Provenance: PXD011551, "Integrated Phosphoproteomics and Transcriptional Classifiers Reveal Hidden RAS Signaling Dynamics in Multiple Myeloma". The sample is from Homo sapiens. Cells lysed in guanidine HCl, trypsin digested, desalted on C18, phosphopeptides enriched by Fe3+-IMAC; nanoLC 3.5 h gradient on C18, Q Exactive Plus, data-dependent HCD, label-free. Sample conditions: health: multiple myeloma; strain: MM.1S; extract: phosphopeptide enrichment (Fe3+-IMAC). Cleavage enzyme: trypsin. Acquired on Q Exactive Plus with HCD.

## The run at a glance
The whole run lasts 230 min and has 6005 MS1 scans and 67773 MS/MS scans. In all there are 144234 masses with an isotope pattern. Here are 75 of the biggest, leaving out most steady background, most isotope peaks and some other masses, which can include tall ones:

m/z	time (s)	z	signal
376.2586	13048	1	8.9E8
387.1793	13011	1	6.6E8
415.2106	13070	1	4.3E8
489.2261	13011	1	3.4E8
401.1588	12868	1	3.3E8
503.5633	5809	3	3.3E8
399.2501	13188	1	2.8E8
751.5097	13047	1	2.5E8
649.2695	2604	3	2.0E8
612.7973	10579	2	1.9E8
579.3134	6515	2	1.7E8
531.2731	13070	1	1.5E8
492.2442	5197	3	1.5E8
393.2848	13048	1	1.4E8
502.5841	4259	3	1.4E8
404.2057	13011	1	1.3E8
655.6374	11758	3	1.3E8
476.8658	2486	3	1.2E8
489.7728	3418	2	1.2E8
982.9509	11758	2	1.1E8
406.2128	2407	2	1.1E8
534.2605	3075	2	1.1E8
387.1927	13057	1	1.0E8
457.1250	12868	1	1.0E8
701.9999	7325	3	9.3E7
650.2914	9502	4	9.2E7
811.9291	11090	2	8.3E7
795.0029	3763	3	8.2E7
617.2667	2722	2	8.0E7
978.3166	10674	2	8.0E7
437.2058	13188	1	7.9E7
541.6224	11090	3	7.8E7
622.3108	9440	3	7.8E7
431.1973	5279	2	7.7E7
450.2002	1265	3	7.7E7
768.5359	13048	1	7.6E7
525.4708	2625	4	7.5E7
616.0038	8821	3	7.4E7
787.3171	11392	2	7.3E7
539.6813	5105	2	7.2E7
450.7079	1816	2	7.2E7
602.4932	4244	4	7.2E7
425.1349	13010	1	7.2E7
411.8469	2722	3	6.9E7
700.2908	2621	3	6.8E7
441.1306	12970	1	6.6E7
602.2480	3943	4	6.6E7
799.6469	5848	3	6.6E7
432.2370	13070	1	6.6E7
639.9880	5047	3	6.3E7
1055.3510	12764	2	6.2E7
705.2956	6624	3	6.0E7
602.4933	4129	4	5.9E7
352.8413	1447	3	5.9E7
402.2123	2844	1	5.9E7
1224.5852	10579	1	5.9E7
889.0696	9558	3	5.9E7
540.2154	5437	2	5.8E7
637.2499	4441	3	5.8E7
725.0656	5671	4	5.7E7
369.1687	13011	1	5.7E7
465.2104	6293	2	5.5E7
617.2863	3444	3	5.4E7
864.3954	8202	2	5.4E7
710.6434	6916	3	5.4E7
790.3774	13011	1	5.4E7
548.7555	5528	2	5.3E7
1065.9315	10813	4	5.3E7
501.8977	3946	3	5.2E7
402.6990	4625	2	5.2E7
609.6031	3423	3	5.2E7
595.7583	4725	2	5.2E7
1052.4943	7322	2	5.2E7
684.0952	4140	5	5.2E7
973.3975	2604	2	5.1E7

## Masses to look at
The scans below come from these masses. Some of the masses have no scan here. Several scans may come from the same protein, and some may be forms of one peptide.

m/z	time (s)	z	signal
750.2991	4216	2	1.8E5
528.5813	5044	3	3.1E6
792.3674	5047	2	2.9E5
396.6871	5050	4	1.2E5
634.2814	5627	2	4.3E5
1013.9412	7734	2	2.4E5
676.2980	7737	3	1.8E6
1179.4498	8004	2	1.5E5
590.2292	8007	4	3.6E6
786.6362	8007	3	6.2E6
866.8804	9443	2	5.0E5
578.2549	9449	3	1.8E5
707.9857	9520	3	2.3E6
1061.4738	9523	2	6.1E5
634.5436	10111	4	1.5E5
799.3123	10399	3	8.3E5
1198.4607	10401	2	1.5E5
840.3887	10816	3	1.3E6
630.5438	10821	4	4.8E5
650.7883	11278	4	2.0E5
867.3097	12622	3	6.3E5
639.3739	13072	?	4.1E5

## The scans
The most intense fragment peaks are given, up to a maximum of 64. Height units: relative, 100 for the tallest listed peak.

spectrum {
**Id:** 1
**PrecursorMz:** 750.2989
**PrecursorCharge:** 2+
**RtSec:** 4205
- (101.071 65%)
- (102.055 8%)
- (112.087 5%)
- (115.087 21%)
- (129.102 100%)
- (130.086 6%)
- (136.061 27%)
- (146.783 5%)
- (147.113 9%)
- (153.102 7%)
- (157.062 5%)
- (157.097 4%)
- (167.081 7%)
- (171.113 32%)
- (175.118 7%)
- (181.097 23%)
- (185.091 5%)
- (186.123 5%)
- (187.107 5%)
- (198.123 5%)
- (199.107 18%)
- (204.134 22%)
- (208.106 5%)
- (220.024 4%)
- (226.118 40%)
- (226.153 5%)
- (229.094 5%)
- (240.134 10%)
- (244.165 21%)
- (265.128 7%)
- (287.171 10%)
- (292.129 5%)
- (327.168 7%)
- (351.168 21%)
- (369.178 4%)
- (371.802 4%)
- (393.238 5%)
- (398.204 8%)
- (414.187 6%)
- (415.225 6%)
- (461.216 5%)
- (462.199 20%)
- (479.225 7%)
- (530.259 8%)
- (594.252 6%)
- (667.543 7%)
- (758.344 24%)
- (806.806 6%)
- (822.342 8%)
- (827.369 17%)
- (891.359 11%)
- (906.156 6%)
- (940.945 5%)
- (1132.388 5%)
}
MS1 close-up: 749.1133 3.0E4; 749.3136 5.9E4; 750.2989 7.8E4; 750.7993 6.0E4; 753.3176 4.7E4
Fragment annotation: 147.113 y1, 204.134 y2, 351.168 y3, 479.225 y4, 594.252 y5, 822.342 y7, 199.107 b2, 327.168 b3, 129.102 y1-H2O, 130.086 y1-NH3, 186.123 y2-H2O, 187.107 y2-NH3, 287.171 y3-CH4SO, 415.225 y4-CH4SO, 461.216 y4-H2O, 462.199 y4-NH3, 758.344 y7-CH4SO, 891.359 y8-H3PO4, 181.097 b2-H2O, 1132.388 b10-NH3, 171.113 a2, 101.071 immonium Q
Possible peptides:
* TPQPSS[Phospho]PMDQM[Oxidation]GK, probability 0.90
* TPQPS[Phospho]SPMDQM[Oxidation]GK, probability 0.10
Protein: AT-rich interactive domain-containing protein 1A (ARID1A, O14497)

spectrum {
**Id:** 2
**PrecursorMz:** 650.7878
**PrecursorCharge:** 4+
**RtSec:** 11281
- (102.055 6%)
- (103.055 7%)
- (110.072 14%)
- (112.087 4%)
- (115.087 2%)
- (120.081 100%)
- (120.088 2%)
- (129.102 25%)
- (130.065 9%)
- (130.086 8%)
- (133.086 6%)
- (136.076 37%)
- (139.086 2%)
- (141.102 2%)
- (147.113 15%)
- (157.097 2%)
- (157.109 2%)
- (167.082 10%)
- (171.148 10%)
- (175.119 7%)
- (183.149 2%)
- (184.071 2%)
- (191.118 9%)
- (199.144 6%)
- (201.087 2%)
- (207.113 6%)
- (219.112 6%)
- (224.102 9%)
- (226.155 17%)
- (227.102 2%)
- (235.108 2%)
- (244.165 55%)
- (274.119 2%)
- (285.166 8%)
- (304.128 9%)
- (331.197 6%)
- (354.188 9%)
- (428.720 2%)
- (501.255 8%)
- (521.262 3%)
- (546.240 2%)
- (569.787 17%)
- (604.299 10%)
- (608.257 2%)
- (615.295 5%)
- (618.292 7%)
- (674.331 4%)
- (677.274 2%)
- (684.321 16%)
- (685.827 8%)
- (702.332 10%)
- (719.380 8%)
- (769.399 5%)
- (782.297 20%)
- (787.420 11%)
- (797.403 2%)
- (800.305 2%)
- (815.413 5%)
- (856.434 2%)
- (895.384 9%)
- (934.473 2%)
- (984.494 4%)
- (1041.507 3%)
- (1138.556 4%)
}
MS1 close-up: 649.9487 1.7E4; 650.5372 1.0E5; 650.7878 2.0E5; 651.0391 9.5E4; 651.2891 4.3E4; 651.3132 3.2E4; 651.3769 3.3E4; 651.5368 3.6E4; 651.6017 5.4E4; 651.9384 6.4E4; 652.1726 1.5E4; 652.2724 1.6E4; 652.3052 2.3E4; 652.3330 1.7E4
Fragment annotation: 147.113 y1, 244.165 y2, 331.197 y3, 719.380 y7, 856.434 y8, 428.720 y8²⁺, 984.494 y10, 1041.507 y11, 521.262 y11²⁺, 1138.556 y12, 569.787 y12²⁺, 285.166 b2, 800.305 b7, 129.102 y1-H2O, 130.086 y1-NH3, 226.155 y2-H2O, 157.097 y3-H2O²⁺, 604.299 y13-H3PO4²⁺, 685.827 y14-H3PO4²⁺, 354.188 b3-H3PO4, 501.255 b4-H3PO4, 615.295 b6-H3PO4, 702.332 b7-H3PO4, 782.297 b7-H2O, 815.413 b8-H3PO4, 895.384 b8-H2O, 191.118 internal FA-CO, 207.113 internal AY-CO, 219.112 internal FA, 235.108 internal AY, 110.072 immonium H, 112.087 immonium R-NH3, 120.081 immonium F, 136.076 immonium Y
Possible peptides:
* RQS[Phospho]FGGSLFAYS[Phospho]PGGAHGMLSSPK as its M+1 isotope, probability 0.99
Protein: AT-rich interactive domain-containing protein 3A (ARID3A, Q99856)

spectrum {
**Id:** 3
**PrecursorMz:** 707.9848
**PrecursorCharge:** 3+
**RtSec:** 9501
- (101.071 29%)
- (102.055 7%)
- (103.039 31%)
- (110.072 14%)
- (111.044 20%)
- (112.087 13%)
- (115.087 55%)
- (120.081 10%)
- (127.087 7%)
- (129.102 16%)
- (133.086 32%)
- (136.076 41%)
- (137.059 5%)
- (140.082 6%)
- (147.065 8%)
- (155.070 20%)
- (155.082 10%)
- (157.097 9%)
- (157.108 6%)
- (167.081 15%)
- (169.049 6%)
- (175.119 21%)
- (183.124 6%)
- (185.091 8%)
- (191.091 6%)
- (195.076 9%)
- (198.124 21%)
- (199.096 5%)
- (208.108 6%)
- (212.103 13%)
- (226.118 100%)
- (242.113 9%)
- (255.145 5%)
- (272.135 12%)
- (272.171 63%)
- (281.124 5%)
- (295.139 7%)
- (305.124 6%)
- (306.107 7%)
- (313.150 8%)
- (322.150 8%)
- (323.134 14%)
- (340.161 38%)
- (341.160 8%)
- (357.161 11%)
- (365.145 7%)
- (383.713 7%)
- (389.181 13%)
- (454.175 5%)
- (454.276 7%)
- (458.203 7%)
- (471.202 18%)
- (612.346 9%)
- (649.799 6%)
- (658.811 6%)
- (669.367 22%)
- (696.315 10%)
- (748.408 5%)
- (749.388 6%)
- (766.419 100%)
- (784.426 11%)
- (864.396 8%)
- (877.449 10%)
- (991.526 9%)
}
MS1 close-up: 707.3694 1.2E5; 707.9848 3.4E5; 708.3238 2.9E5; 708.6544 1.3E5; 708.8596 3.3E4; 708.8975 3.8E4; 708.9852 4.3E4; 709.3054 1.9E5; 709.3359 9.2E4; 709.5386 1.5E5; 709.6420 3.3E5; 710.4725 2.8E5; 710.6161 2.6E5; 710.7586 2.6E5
Fragment annotation: 175.119 y1, 272.171 y2, 864.396 y8, 212.103 b2, 340.161 b3, 471.202 b4, 696.315 b6, 157.108 y1-H2O, 255.145 y2-NH3, 454.276 y4-H3PO4, 612.346 y6-H3PO4, 669.367 y7-H3PO4, 766.419 y8-H3PO4, 383.713 y8-H3PO4²⁺, 991.526 y10-H3PO4, 195.076 b2-NH3, 322.150 b3-H2O, 323.134 b3-NH3, 454.175 b4-NH3, 242.113 internal PGS, 295.139 internal SPQ-H2O, 313.150 internal SPQ, 357.161 internal PQM, 389.181 internal PQY, 101.071 immonium Q, 112.087 immonium R-NH3, 136.076 immonium Y
Possible peptides:
* NPQMPQYSSPQPGSALS[Phospho]PR, probability 0.98
Protein: AT-rich interactive domain-containing protein 1A (ARID1A, O14497)

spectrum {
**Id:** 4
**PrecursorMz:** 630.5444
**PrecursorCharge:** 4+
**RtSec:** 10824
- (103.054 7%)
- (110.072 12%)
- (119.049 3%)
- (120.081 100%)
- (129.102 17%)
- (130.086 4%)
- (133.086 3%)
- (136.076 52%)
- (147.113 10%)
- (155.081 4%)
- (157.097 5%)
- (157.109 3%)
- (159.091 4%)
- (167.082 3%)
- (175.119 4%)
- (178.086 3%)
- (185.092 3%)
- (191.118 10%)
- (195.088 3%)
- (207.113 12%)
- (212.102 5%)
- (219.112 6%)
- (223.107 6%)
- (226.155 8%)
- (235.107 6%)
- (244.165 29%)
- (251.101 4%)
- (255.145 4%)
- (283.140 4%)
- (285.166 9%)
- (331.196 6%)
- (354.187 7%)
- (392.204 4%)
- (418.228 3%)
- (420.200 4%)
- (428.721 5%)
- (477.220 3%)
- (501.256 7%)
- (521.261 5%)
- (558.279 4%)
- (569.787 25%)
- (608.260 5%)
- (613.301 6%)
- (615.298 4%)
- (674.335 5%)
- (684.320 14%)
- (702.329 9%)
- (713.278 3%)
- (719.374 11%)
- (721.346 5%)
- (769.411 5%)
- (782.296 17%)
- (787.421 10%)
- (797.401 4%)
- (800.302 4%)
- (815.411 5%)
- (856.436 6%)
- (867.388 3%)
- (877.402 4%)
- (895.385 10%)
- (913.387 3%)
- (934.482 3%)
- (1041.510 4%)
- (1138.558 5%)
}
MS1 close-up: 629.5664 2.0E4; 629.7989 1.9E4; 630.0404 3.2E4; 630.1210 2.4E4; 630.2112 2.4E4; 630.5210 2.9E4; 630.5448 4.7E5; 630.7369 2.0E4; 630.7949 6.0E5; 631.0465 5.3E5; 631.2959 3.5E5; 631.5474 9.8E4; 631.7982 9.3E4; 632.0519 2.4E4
Fragment annotation: 147.113 y1, 244.165 y2, 331.196 y3, 418.228 y4, 719.374 y7, 856.436 y8, 428.721 y8²⁺, 1041.510 y11, 521.261 y11²⁺, 1138.558 y12, 569.787 y12²⁺, 613.301 y13²⁺, 285.166 b2, 713.278 b6, 800.302 b7, 913.387 b8, 129.102 y1-H2O, 130.086 y1-NH3, 226.155 y2-H2O, 157.097 y3-H2O²⁺, 420.200 y8-NH3²⁺, 721.346 y15-H2O²⁺, 354.187 b3-H3PO4, 501.256 b4-H3PO4, 558.279 b5-H3PO4, 615.298 b6-H3PO4, 702.329 b7-H3PO4, 782.296 b7-H2O, 815.411 b8-H3PO4, 895.385 b8-H2O, 155.081 internal PG, 167.082 internal SP-H2O, 185.092 internal SP, 191.118 internal FA-CO, 195.088 internal HG, 207.113 internal AY-CO, 212.102 internal PGG, 219.112 internal FA, 223.107 internal YS-CO, 235.107 internal AY, 251.101 internal YS, 283.140 internal PGGA, 477.220 internal PGGAHG, 110.072 immonium H, 120.081 immonium F, 136.076 immonium Y
Possible peptides:
* RQS[Phospho]FGGSLFAYSPGGAHGMLSSPK, probability 0.99
Protein: AT-rich interactive domain-containing protein 3A (ARID3A, Q99856)

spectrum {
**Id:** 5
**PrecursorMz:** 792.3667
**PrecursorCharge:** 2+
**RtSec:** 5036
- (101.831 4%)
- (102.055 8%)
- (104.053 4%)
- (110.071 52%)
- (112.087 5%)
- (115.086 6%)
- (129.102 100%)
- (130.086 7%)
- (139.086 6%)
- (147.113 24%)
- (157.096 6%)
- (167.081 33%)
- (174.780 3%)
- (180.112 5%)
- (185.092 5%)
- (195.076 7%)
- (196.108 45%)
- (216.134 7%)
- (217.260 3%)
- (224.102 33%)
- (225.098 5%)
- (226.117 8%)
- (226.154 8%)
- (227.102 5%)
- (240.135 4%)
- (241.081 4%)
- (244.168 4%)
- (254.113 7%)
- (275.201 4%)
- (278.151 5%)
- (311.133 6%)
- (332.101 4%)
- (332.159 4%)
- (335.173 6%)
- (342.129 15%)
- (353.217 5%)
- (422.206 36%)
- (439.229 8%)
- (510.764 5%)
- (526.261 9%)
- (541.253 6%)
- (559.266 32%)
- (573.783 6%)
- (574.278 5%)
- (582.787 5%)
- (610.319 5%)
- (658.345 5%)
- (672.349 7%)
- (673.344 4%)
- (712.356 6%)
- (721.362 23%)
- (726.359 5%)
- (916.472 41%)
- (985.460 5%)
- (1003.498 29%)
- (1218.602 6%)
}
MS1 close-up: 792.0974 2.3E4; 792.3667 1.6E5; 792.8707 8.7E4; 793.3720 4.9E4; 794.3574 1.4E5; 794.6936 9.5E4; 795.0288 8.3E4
Fragment annotation: 147.113 y1, 278.151 y2, 335.173 y3, 422.206 y4, 559.266 y5, 672.349 y6, 916.472 y8, 1003.498 y9, 658.345 y12²⁺, 129.102 y1-H2O, 130.086 y1-NH3, 541.253 y5-H2O, 332.159 internal SPF, 104.053 immonium M, 110.071 immonium H
Possible peptides:
* TS[Phospho]PSKSPFLHSGMK, probability 0.85
* T[Phospho]SPSKSPFLHSGMK, probability 0.15
Protein: AT-rich interactive domain-containing protein 1A (ARID1A, O14497)

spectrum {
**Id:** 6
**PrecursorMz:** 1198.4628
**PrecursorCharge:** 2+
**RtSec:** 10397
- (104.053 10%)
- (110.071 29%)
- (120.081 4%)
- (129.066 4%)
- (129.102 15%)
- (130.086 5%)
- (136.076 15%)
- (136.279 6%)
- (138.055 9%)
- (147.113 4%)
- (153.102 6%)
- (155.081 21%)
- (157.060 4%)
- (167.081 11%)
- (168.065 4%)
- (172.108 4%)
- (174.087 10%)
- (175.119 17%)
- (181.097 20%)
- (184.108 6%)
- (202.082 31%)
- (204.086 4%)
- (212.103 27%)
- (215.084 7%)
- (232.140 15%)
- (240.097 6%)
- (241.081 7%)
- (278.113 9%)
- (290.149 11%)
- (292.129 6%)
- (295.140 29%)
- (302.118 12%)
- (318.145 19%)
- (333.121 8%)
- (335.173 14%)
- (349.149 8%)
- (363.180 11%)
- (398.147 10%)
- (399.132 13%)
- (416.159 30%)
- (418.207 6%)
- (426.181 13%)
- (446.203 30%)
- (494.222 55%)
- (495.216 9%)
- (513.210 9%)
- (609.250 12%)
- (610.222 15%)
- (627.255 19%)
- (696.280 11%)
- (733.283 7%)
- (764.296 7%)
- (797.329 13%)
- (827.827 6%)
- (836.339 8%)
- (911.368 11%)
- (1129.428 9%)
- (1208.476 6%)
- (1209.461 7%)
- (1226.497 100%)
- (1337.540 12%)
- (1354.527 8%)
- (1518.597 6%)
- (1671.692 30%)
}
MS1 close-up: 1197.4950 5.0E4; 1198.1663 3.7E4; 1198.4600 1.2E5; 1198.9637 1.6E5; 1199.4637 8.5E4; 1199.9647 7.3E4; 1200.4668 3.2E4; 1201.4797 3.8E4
Fragment annotation: 175.119 y1, 232.140 y2, 363.180 y3, 494.222 y4, 609.250 y5, 696.280 y6, 797.329 y7, 911.368 y8, 1226.497 y11, 1671.692 y15, 836.339 y15²⁺, 202.082 b2, 333.121 b3, 1354.527 b12, 1208.476 y11-H2O, 1209.461 y11-NH3, 1337.540 y12-NH3, 827.827 y15-NH3²⁺, 416.159 b4-H3PO4, 513.210 b5-H3PO4, 627.255 b6-H3PO4, 174.087 a2, 155.081 internal PG, 184.108 internal PN-CO, 212.103 internal PN, 292.129 internal YQ, 318.145 internal PGY, 349.149 internal GYQ, 446.203 internal PGYQ, 104.053 immonium M, 136.076 immonium Y
Possible peptides:
* NSMT[Phospho]PNPGYQPSMNTSDMMGR, probability 0.99
Protein: AT-rich interactive domain-containing protein 1A (ARID1A, O14497)

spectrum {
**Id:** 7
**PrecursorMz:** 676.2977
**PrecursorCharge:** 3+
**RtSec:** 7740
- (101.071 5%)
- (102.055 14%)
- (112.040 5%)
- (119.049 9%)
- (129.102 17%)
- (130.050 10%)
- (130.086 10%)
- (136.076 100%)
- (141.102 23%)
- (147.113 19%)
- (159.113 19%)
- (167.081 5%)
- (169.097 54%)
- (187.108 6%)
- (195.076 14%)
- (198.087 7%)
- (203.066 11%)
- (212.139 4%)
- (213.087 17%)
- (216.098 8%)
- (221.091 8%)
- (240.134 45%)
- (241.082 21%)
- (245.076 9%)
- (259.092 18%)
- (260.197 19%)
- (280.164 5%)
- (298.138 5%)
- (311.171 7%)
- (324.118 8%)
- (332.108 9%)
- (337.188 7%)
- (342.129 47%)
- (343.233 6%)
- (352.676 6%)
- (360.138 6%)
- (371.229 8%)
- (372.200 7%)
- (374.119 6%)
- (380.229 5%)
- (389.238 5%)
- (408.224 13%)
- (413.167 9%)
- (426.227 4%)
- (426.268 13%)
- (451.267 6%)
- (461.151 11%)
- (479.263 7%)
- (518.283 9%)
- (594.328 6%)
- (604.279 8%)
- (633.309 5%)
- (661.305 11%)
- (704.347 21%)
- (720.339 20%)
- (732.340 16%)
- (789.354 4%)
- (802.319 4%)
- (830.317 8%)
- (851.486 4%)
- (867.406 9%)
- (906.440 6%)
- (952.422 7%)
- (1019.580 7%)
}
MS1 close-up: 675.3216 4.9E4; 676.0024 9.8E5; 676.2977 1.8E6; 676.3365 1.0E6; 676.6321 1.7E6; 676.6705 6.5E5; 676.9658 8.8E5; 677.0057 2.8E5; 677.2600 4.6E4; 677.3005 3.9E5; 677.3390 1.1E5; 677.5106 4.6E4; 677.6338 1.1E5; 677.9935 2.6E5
Fragment annotation: 147.113 y1, 260.197 y2, 389.238 y3, 518.283 y4, 633.309 y5, 720.339 y6, 906.440 y8, 216.098 b2, 372.200 b3, 830.317 b7, 129.102 y1-H2O, 130.086 y1-NH3, 371.229 y3-H2O, 198.087 b2-H2O, 604.279 b5-H3PO4, 661.305 b6-H3PO4, 732.340 b7-H3PO4, 952.422 b9-H3PO4, 802.319 a7, 332.108 internal SDE, 374.119 internal DEE, 461.151 internal SDEE, 101.071 immonium Q, 102.055 immonium E, 136.076 immonium Y
Possible peptides:
* SQRYS[Phospho]GAYGASVSDEELK, probability 0.95
Protein: MICOS complex subunit MIC19 (CHCHD3, Q9NX63)

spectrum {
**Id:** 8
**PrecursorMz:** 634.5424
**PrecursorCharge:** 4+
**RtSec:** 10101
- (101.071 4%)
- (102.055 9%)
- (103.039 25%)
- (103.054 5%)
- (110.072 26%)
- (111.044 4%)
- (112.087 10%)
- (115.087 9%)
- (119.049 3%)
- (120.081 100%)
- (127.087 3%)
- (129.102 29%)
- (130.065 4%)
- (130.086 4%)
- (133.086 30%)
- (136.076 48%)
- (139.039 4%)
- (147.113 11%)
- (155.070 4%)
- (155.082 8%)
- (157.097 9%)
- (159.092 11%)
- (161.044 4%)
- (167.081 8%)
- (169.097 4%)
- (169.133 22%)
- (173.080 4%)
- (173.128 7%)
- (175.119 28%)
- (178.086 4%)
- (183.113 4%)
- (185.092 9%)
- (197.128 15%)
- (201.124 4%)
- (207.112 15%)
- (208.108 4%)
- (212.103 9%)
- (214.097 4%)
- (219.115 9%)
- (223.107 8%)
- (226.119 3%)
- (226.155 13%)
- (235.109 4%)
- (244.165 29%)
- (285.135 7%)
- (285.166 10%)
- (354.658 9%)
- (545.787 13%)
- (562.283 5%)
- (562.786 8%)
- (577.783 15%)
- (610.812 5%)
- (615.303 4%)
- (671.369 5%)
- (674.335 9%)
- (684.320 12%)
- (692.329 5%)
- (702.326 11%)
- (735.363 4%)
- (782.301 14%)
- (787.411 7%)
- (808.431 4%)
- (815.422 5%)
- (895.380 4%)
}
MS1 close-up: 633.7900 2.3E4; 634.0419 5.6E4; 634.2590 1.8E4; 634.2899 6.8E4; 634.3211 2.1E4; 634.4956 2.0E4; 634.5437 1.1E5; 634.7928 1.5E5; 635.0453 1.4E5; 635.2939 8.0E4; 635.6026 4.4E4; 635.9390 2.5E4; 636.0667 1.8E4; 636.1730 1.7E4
Compared with scan 4, the neutral mass is about 15.99 Da heavier. Recurring here: that scan's b2, y1 and y2. Shifted by that mass, divided by the ion's charge: scan 4's y7 to 735.363, y12²⁺ to 577.783.
Fragment annotation: 147.113 y1, 244.165 y2, 735.363 y7, 577.783 y12²⁺, 285.166 b2, 129.102 y1-H2O, 130.086 y1-NH3, 226.155 y2-H2O, 157.097 y3-H2O²⁺, 671.369 y7-CH4SO, 808.431 y8-CH4SO, 545.787 y12-CH4SO²⁺, 615.303 b6-H3PO4, 702.326 b7-H3PO4, 782.301 b7-H2O, 815.422 b8-H3PO4, 895.380 b8-H2O, 127.087 internal PG-CO, 155.082 internal PG, 167.081 internal SP-H2O, 173.128 internal SL-CO, 183.113 internal SL-H2O, 185.092 internal SP, 201.124 internal SL, 207.112 internal AY-CO, 212.103 internal PGG, 219.115 internal FA, 235.109 internal AY, 101.071 immonium Q, 110.072 immonium H, 112.087 immonium R-NH3, 120.081 immonium F, 136.076 immonium Y
Possible peptides:
* RQS[Phospho]FGGSLFAYSPGGAHGM[Oxidation]LSSPK, probability 0.80
* RQSFGGS[Phospho]LFAYSPGGAHGM[Oxidation]LSSPK, probability 0.05
Protein: AT-rich interactive domain-containing protein 3A (ARID3A, Q99856)

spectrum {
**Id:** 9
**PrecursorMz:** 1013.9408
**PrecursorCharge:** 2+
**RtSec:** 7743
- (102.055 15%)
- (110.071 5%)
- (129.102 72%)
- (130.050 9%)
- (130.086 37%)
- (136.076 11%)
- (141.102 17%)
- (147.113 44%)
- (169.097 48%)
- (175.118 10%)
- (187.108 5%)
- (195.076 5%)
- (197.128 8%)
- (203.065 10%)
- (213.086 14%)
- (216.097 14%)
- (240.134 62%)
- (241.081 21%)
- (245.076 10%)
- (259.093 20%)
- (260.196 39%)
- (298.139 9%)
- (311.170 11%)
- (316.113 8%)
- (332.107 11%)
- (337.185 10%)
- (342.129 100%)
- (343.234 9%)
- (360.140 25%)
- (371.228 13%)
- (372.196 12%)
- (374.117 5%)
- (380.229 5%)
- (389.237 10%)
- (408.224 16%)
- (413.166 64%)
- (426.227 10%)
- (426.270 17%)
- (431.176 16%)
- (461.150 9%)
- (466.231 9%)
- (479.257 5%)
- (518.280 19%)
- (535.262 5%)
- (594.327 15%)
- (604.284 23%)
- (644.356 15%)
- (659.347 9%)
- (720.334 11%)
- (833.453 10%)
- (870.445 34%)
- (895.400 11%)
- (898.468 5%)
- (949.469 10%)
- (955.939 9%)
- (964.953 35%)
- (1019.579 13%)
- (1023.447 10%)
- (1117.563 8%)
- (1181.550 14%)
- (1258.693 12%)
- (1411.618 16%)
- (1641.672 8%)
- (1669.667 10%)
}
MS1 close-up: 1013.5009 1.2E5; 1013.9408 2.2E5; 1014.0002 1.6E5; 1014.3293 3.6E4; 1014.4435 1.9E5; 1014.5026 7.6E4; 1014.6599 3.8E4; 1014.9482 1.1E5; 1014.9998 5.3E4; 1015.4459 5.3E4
Same neutral mass as scan 7, at another charge and at about the same time. Recurring here: scan 7's b2, b3, y1, y2, y3, y4 and y6.
Fragment annotation: 147.113 y1, 260.196 y2, 389.237 y3, 518.280 y4, 720.334 y6, 216.097 b2, 372.196 b3, 535.262 b4, 129.102 y1-H2O, 130.086 y1-NH3, 371.228 y3-H2O, 604.284 b5-H3PO4, 895.400 b8-H3PO4, 1023.447 b10-H3PO4, 1411.618 b14-H3PO4, 964.953 precursor-H3PO4²⁺, 332.107 internal SDE, 374.117 internal DEE, 431.176 internal VSDE, 461.150 internal SDEE, 102.055 immonium E, 136.076 immonium Y
Possible peptides:
* SQRYS[Phospho]GAYGASVSDEELK, probability 0.95
Protein: MICOS complex subunit MIC19 (CHCHD3, Q9NX63)

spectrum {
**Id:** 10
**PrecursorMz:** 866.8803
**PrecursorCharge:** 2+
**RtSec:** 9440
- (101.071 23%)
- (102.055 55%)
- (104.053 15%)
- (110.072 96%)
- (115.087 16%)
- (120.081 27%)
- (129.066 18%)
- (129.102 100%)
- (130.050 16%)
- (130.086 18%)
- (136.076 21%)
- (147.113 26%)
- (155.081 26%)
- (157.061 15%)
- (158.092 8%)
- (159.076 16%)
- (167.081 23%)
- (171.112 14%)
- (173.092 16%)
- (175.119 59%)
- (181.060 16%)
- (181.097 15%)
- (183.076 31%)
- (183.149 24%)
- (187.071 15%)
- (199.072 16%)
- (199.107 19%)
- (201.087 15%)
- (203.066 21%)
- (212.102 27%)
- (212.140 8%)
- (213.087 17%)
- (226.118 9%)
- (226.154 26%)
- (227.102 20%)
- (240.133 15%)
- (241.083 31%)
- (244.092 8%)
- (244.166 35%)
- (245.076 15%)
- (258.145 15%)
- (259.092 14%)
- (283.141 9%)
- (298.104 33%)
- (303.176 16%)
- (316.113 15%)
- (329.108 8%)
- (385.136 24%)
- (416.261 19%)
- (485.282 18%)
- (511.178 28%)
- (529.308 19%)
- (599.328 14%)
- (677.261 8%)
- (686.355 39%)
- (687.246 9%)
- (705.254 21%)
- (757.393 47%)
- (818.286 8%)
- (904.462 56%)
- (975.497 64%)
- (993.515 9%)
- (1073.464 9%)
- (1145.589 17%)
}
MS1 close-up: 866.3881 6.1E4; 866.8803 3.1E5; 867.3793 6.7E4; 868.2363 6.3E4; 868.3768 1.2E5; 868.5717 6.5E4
Fragment annotation: 175.119 y1, 303.176 y2, 416.261 y3, 201.087 b2, 316.113 b3, 158.092 y1-NH3, 485.282 y4-H3PO4, 599.328 y5-H3PO4, 686.355 y6-H3PO4, 757.393 y7-H3PO4, 904.462 y8-H3PO4, 975.497 y9-H3PO4, 183.076 b2-H2O, 298.104 b3-H2O, 385.136 b4-H2O, 102.055 a1, 173.092 a2, 240.133 internal SGL-H2O, 258.145 internal SGL, 101.071 immonium Q, 120.081 immonium F
Possible peptides:
* EADSSGLAFASNS[Phospho]LQR, probability 0.95
Protein: Partitioning defective 6 homolog alpha (PARD6A, Q9NPB6)

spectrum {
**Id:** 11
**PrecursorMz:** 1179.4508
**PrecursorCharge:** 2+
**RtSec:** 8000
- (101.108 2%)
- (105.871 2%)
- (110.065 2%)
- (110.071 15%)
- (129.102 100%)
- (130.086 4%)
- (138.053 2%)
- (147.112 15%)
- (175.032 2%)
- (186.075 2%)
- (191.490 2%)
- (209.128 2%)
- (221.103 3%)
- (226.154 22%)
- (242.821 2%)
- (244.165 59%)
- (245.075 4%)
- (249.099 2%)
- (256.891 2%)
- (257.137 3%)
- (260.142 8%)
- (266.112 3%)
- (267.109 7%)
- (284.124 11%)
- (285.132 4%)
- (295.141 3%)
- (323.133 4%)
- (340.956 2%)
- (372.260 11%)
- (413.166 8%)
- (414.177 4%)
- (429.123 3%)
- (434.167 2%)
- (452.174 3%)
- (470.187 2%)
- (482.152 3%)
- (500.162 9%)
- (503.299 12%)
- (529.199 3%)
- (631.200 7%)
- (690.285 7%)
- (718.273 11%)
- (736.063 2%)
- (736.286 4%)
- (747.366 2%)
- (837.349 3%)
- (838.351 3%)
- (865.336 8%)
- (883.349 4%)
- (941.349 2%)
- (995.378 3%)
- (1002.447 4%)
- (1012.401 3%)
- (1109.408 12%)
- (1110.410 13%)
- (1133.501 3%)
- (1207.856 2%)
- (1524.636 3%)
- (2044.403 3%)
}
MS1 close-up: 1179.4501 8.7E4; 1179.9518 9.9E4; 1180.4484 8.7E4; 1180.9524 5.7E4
Fragment annotation: 147.112 y1, 244.165 y2, 372.260 y3, 503.299 y4, 747.366 y6, 284.124 b3, 470.187 b5, 736.286 b7, 883.349 b8, 1012.401 b9, 129.102 y1-H2O, 130.086 y1-NH3, 226.154 y2-H2O, 1002.447 y9-H3PO4, 1133.501 y10-H3PO4, 1524.636 y13-H3PO4, 266.112 b3-H2O, 323.133 b4-H2O, 452.174 b5-H2O, 718.273 b7-H2O, 1109.408 b10-H2O, 245.075 internal ED, 249.099 internal EH-H2O, 257.137 internal HF-CO, 260.142 internal MK, 267.109 internal EH, 285.132 internal HF, 413.166 internal PGEE, 414.177 internal EHF, 529.199 internal HFED, 101.108 immonium K, 110.071 immonium H, 1110.410 b10-H2O M+1
Possible peptides:
* EGPGEEHFEDMAS[Phospho]DEDMKPK, probability 0.99
Protein: AT-rich interactive domain-containing protein 3A (ARID3A, Q99856)

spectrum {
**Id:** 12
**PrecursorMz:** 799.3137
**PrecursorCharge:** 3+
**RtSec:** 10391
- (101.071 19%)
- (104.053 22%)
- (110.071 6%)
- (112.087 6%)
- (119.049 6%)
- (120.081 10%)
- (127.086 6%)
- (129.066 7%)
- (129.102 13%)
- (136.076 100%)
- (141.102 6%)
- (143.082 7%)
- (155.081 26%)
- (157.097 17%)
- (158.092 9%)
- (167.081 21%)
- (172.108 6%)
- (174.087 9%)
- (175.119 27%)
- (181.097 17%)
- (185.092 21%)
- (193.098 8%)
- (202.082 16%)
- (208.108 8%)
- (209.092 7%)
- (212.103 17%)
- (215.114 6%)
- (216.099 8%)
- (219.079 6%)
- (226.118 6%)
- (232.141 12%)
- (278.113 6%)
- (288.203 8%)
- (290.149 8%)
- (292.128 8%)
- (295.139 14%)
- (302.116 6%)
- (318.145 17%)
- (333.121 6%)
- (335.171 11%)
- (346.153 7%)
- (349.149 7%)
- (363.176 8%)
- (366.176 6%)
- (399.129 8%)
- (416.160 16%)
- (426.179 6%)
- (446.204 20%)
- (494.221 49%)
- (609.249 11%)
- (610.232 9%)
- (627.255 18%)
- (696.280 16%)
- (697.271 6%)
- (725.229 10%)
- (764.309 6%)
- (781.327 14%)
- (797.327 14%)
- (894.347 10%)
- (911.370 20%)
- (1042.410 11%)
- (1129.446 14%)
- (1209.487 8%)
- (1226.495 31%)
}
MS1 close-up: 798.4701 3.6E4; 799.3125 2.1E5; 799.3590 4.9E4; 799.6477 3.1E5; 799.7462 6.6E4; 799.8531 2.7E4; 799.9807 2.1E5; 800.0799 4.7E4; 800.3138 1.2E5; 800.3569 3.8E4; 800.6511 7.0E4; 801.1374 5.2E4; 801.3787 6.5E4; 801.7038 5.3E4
The same neutral mass as scan 6, in a different charge state and at about the same time. The peaks in common include scan 6's y2, y3, y4, y5, y6, y7, y8 and y11.
Fragment annotation: 175.119 y1, 232.141 y2, 363.176 y3, 494.221 y4, 609.249 y5, 696.280 y6, 797.327 y7, 911.370 y8, 1042.410 y9, 1129.446 y10, 1226.495 y11, 202.082 b2, 333.121 b3, 725.229 b6, 158.092 y1-NH3, 215.114 y2-NH3, 346.153 y3-NH3, 894.347 y8-NH3, 416.160 b4-H3PO4, 627.255 b6-H3PO4, 781.327 b8-H3PO4, 174.087 a2, 127.086 internal PG-CO, 155.081 internal PG, 157.097 internal PS-CO, 167.081 internal PS-H2O, 185.092 internal PS, 212.103 internal PN, 216.099 internal NT, 219.079 internal SM, 226.118 internal QP, 292.128 internal YQ, 318.145 internal PGY, 349.149 internal GYQ, 366.176 internal PNPG, 446.204 internal PGYQ, 101.071 immonium Q, 104.053 immonium M, 112.087 immonium R-NH3, 136.076 immonium Y
Possible peptides:
* NSMT[Phospho]PNPGYQPSMNTSDMMGR, probability 0.98
Protein: AT-rich interactive domain-containing protein 1A (ARID1A, O14497)

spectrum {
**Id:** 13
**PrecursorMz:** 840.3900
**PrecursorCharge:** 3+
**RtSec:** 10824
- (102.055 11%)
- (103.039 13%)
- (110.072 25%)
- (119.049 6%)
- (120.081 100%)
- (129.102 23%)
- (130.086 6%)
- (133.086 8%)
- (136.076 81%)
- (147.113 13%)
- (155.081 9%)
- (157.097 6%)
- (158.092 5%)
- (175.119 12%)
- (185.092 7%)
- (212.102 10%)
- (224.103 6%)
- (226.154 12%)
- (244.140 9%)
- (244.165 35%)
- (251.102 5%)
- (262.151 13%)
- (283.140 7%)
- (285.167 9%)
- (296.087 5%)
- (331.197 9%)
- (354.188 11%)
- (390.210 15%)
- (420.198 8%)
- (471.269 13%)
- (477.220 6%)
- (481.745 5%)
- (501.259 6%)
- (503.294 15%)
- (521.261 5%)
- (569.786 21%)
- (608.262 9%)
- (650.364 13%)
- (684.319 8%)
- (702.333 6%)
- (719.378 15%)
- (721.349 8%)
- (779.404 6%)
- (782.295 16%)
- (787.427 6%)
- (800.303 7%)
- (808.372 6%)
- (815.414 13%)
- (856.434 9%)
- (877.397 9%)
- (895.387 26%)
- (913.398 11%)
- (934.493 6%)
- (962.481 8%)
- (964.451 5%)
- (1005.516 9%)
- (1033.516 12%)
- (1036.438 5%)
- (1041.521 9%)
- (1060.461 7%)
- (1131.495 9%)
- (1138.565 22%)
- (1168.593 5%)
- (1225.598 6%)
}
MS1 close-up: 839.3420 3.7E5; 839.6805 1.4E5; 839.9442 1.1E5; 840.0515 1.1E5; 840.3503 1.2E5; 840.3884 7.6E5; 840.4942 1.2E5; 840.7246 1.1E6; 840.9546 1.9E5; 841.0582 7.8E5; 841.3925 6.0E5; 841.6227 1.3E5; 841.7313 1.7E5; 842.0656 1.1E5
The same neutral mass as scan 4, at another charge and at about the same time. Shared peaks include scan 4's y2, y3, y7, y8, y11, y11²⁺, y12 and y12²⁺.
Fragment annotation: 147.113 y1, 244.165 y2, 331.197 y3, 719.378 y7, 856.434 y8, 1041.521 y11, 521.261 y11²⁺, 1138.565 y12, 569.786 y12²⁺, 1225.598 y13, 285.167 b2, 800.303 b7, 913.398 b8, 1060.461 b9, 1131.495 b10, 129.102 y1-H2O, 130.086 y1-NH3, 226.154 y2-H2O, 157.097 y3-H2O²⁺, 721.349 y15-H2O²⁺, 354.188 b3-H3PO4, 501.259 b4-H3PO4, 702.333 b7-H3PO4, 782.295 b7-H2O, 815.414 b8-H3PO4, 895.387 b8-H2O, 962.481 b9-H3PO4, 481.745 b9-H3PO4²⁺, 1033.516 b10-H3PO4, 155.081 internal PG, 185.092 internal SP, 212.102 internal PGG, 251.102 internal YS, 283.140 internal PGGA, 420.198 internal PGGAH, 477.220 internal PGGAHG, 110.072 immonium H, 120.081 immonium F, 136.076 immonium Y
Possible peptides:
* RQS[Phospho]FGGSLFAYSPGGAHGMLSSPK, probability 0.98
Protein: AT-rich interactive domain-containing protein 3A (ARID3A, Q99856)

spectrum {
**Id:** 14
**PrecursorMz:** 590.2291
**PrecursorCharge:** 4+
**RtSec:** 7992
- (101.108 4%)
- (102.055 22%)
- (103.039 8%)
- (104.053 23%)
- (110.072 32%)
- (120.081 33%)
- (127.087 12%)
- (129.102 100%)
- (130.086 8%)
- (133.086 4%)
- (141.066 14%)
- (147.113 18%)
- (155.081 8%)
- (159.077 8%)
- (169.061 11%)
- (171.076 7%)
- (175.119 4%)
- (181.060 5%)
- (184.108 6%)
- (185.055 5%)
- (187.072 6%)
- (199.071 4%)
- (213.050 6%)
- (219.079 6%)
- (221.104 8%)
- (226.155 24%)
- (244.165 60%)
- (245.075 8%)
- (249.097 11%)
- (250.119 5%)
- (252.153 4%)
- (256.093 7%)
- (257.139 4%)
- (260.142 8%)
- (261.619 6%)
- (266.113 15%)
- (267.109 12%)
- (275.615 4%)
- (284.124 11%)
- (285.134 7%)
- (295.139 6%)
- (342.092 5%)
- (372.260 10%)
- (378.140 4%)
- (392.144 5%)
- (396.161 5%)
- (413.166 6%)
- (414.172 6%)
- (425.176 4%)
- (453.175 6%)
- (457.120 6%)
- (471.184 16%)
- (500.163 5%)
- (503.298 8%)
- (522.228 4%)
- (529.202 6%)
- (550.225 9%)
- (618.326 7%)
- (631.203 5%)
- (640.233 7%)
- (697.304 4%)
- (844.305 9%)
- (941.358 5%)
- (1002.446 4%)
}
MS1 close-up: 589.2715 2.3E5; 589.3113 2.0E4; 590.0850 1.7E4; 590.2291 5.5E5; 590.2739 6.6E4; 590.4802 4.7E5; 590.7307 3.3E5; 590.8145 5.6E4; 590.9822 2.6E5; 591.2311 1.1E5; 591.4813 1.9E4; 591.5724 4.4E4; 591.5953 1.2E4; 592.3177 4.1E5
Same neutral mass as scan 11, at another charge and at about the same time. The peaks in common include that scan's b3, y1, y2, y3 and y4.
Fragment annotation: 147.113 y1, 244.165 y2, 372.260 y3, 503.298 y4, 252.153 y4²⁺, 618.326 y5, 187.072 b2, 284.124 b3, 129.102 y1-H2O, 130.086 y1-NH3, 226.155 y2-H2O, 1002.446 y9-H3PO4, 169.061 b2-H2O, 266.113 b3-H2O, 102.055 a1, 159.077 a2, 392.144 internal FED, 413.166 internal PGEE, 453.175 internal GEEH, 529.202 internal HFED, 550.225 internal PGEEH, 101.108 immonium K, 104.053 immonium M, 110.072 immonium H, 120.081 immonium F
Possible peptides:
* EGPGEEHFEDMAS[Phospho]DEDMKPK, probability 0.90
Protein: AT-rich interactive domain-containing protein 3A (ARID3A, Q99856)

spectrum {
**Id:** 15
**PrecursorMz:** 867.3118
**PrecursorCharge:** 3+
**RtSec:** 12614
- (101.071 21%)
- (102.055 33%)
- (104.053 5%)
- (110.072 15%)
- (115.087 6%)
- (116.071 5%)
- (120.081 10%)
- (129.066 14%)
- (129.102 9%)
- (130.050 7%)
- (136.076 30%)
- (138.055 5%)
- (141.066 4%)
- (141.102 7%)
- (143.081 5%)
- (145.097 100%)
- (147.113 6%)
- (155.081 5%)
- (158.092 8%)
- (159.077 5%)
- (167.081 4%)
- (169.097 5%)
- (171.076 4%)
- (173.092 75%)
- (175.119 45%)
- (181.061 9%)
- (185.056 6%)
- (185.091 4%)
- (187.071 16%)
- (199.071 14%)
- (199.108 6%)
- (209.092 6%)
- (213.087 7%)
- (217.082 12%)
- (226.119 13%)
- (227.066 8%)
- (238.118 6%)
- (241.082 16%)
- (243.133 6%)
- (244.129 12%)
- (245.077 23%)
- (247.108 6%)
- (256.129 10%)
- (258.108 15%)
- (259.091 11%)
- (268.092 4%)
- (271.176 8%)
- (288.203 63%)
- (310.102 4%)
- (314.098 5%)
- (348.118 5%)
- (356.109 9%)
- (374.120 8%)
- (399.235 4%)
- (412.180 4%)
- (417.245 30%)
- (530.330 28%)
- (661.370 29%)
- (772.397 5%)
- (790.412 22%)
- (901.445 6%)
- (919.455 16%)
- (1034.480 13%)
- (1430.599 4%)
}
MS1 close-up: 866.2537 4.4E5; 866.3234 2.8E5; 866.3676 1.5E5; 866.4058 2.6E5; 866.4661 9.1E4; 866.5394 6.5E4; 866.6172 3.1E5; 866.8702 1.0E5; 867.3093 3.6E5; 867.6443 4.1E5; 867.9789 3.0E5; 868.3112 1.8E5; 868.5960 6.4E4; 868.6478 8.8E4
Fragment annotation: 175.119 y1, 288.203 y2, 417.245 y3, 530.330 y4, 661.370 y5, 790.412 y6, 919.455 y7, 1034.480 y8, 173.092 b2, 244.129 b3, 158.092 y1-NH3, 271.176 y2-NH3, 399.235 y3-H2O, 772.397 y6-H2O, 901.445 y7-H2O, 155.081 b2-H2O, 226.119 b3-H2O, 412.180 b5-H2O, 145.097 a2, 101.071 internal AG-CO, 115.087 internal AA-CO, 129.066 internal AG, 143.081 internal AA, 159.077 internal GE-CO, 187.071 internal GE, 217.082 internal ED-CO, 227.066 internal ED-H2O, 241.082 internal EE-H2O, 243.133 internal LE, 245.077 internal ED, 258.108 internal AGE, 259.091 internal EE, 356.109 internal EDE-H2O, 374.120 internal EDE, 102.055 immonium E, 104.053 immonium M, 136.076 immonium Y
Possible peptides:
* TAAGEYDS[Phospho]VS[Phospho]ES[Phospho]EDEEMLEIR, probability 0.55
* TAAGEY[Phospho]DS[Phospho]VSES[Phospho]EDEEMLEIR, probability 0.15
* TAAGEY[Phospho]DS[Phospho]VS[Phospho]ESEDEEMLEIR, probability 0.15
* TAAGEY[Phospho]DSVS[Phospho]ES[Phospho]EDEEMLEIR, probability 0.10
Protein: GTP-binding protein 4 (GTPBP4, Q9BZE4)

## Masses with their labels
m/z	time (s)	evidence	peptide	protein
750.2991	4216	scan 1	TPQPSS[Phospho]PMDQM[Oxidation]GK (site uncertain)	ARID1A
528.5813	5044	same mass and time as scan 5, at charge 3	TS[Phospho]PSKSPFLHSGMK (site uncertain)	ARID1A
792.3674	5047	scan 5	TS[Phospho]PSKSPFLHSGMK (site uncertain)	ARID1A
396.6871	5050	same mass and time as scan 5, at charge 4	TS[Phospho]PSKSPFLHSGMK (site uncertain)	ARID1A
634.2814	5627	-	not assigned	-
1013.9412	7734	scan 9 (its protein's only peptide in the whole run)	SQRYS[Phospho]GAYGASVSDEELK	CHCHD3 (rests on one peptide)
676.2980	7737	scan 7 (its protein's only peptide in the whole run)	SQRYS[Phospho]GAYGASVSDEELK	CHCHD3 (rests on one peptide)
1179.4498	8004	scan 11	EGPGEEHFEDMAS[Phospho]DEDMKPK	ARID3A
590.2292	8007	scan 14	EGPGEEHFEDMAS[Phospho]DEDMKPK	ARID3A
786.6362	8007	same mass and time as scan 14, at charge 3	EGPGEEHFEDMAS[Phospho]DEDMKPK	ARID3A
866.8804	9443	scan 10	EADSSGLAFASNS[Phospho]LQR	PARD6A
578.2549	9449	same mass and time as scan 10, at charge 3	EADSSGLAFASNS[Phospho]LQR	PARD6A
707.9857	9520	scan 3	NPQMPQYSSPQPGSALS[Phospho]PR	ARID1A
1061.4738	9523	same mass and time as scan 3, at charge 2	NPQMPQYSSPQPGSALS[Phospho]PR	ARID1A
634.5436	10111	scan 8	RQS[Phospho]FGGSLFAYSPGGAHGM[Oxidation]LSSPK (site uncertain)	ARID3A
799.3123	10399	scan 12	NSMT[Phospho]PNPGYQPSMNTSDMMGR	ARID1A
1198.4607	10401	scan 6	NSMT[Phospho]PNPGYQPSMNTSDMMGR	ARID1A
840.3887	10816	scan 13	RQS[Phospho]FGGSLFAYSPGGAHGMLSSPK	ARID3A
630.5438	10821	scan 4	RQS[Phospho]FGGSLFAYSPGGAHGMLSSPK	ARID3A
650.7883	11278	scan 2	RQS[Phospho]FGGSLFAYS[Phospho]PGGAHGMLSSPK as its M+1 isotope	ARID3A
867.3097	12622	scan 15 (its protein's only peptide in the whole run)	TAAGEYDS[Phospho]VS[Phospho]ES[Phospho]EDEEMLEIR (site uncertain)	GTPBP4 (rests on one peptide)
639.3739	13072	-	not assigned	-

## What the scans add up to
- Scans 1, 3, 5, 6 and 12: 4 peptides of AT-rich interactive domain-containing protein 1A (ARID1A, O14497). These scans cover residues 377-389, 756-774, 1203-1223 and 1599-1612 of its 2285 residues.
- Scans 2, 4, 8, 11, 13 and 14: 2 peptides of AT-rich interactive domain-containing protein 3A (ARID3A, Q99856). These scans cover residues 107-126 and 351-374 of its 593 residues.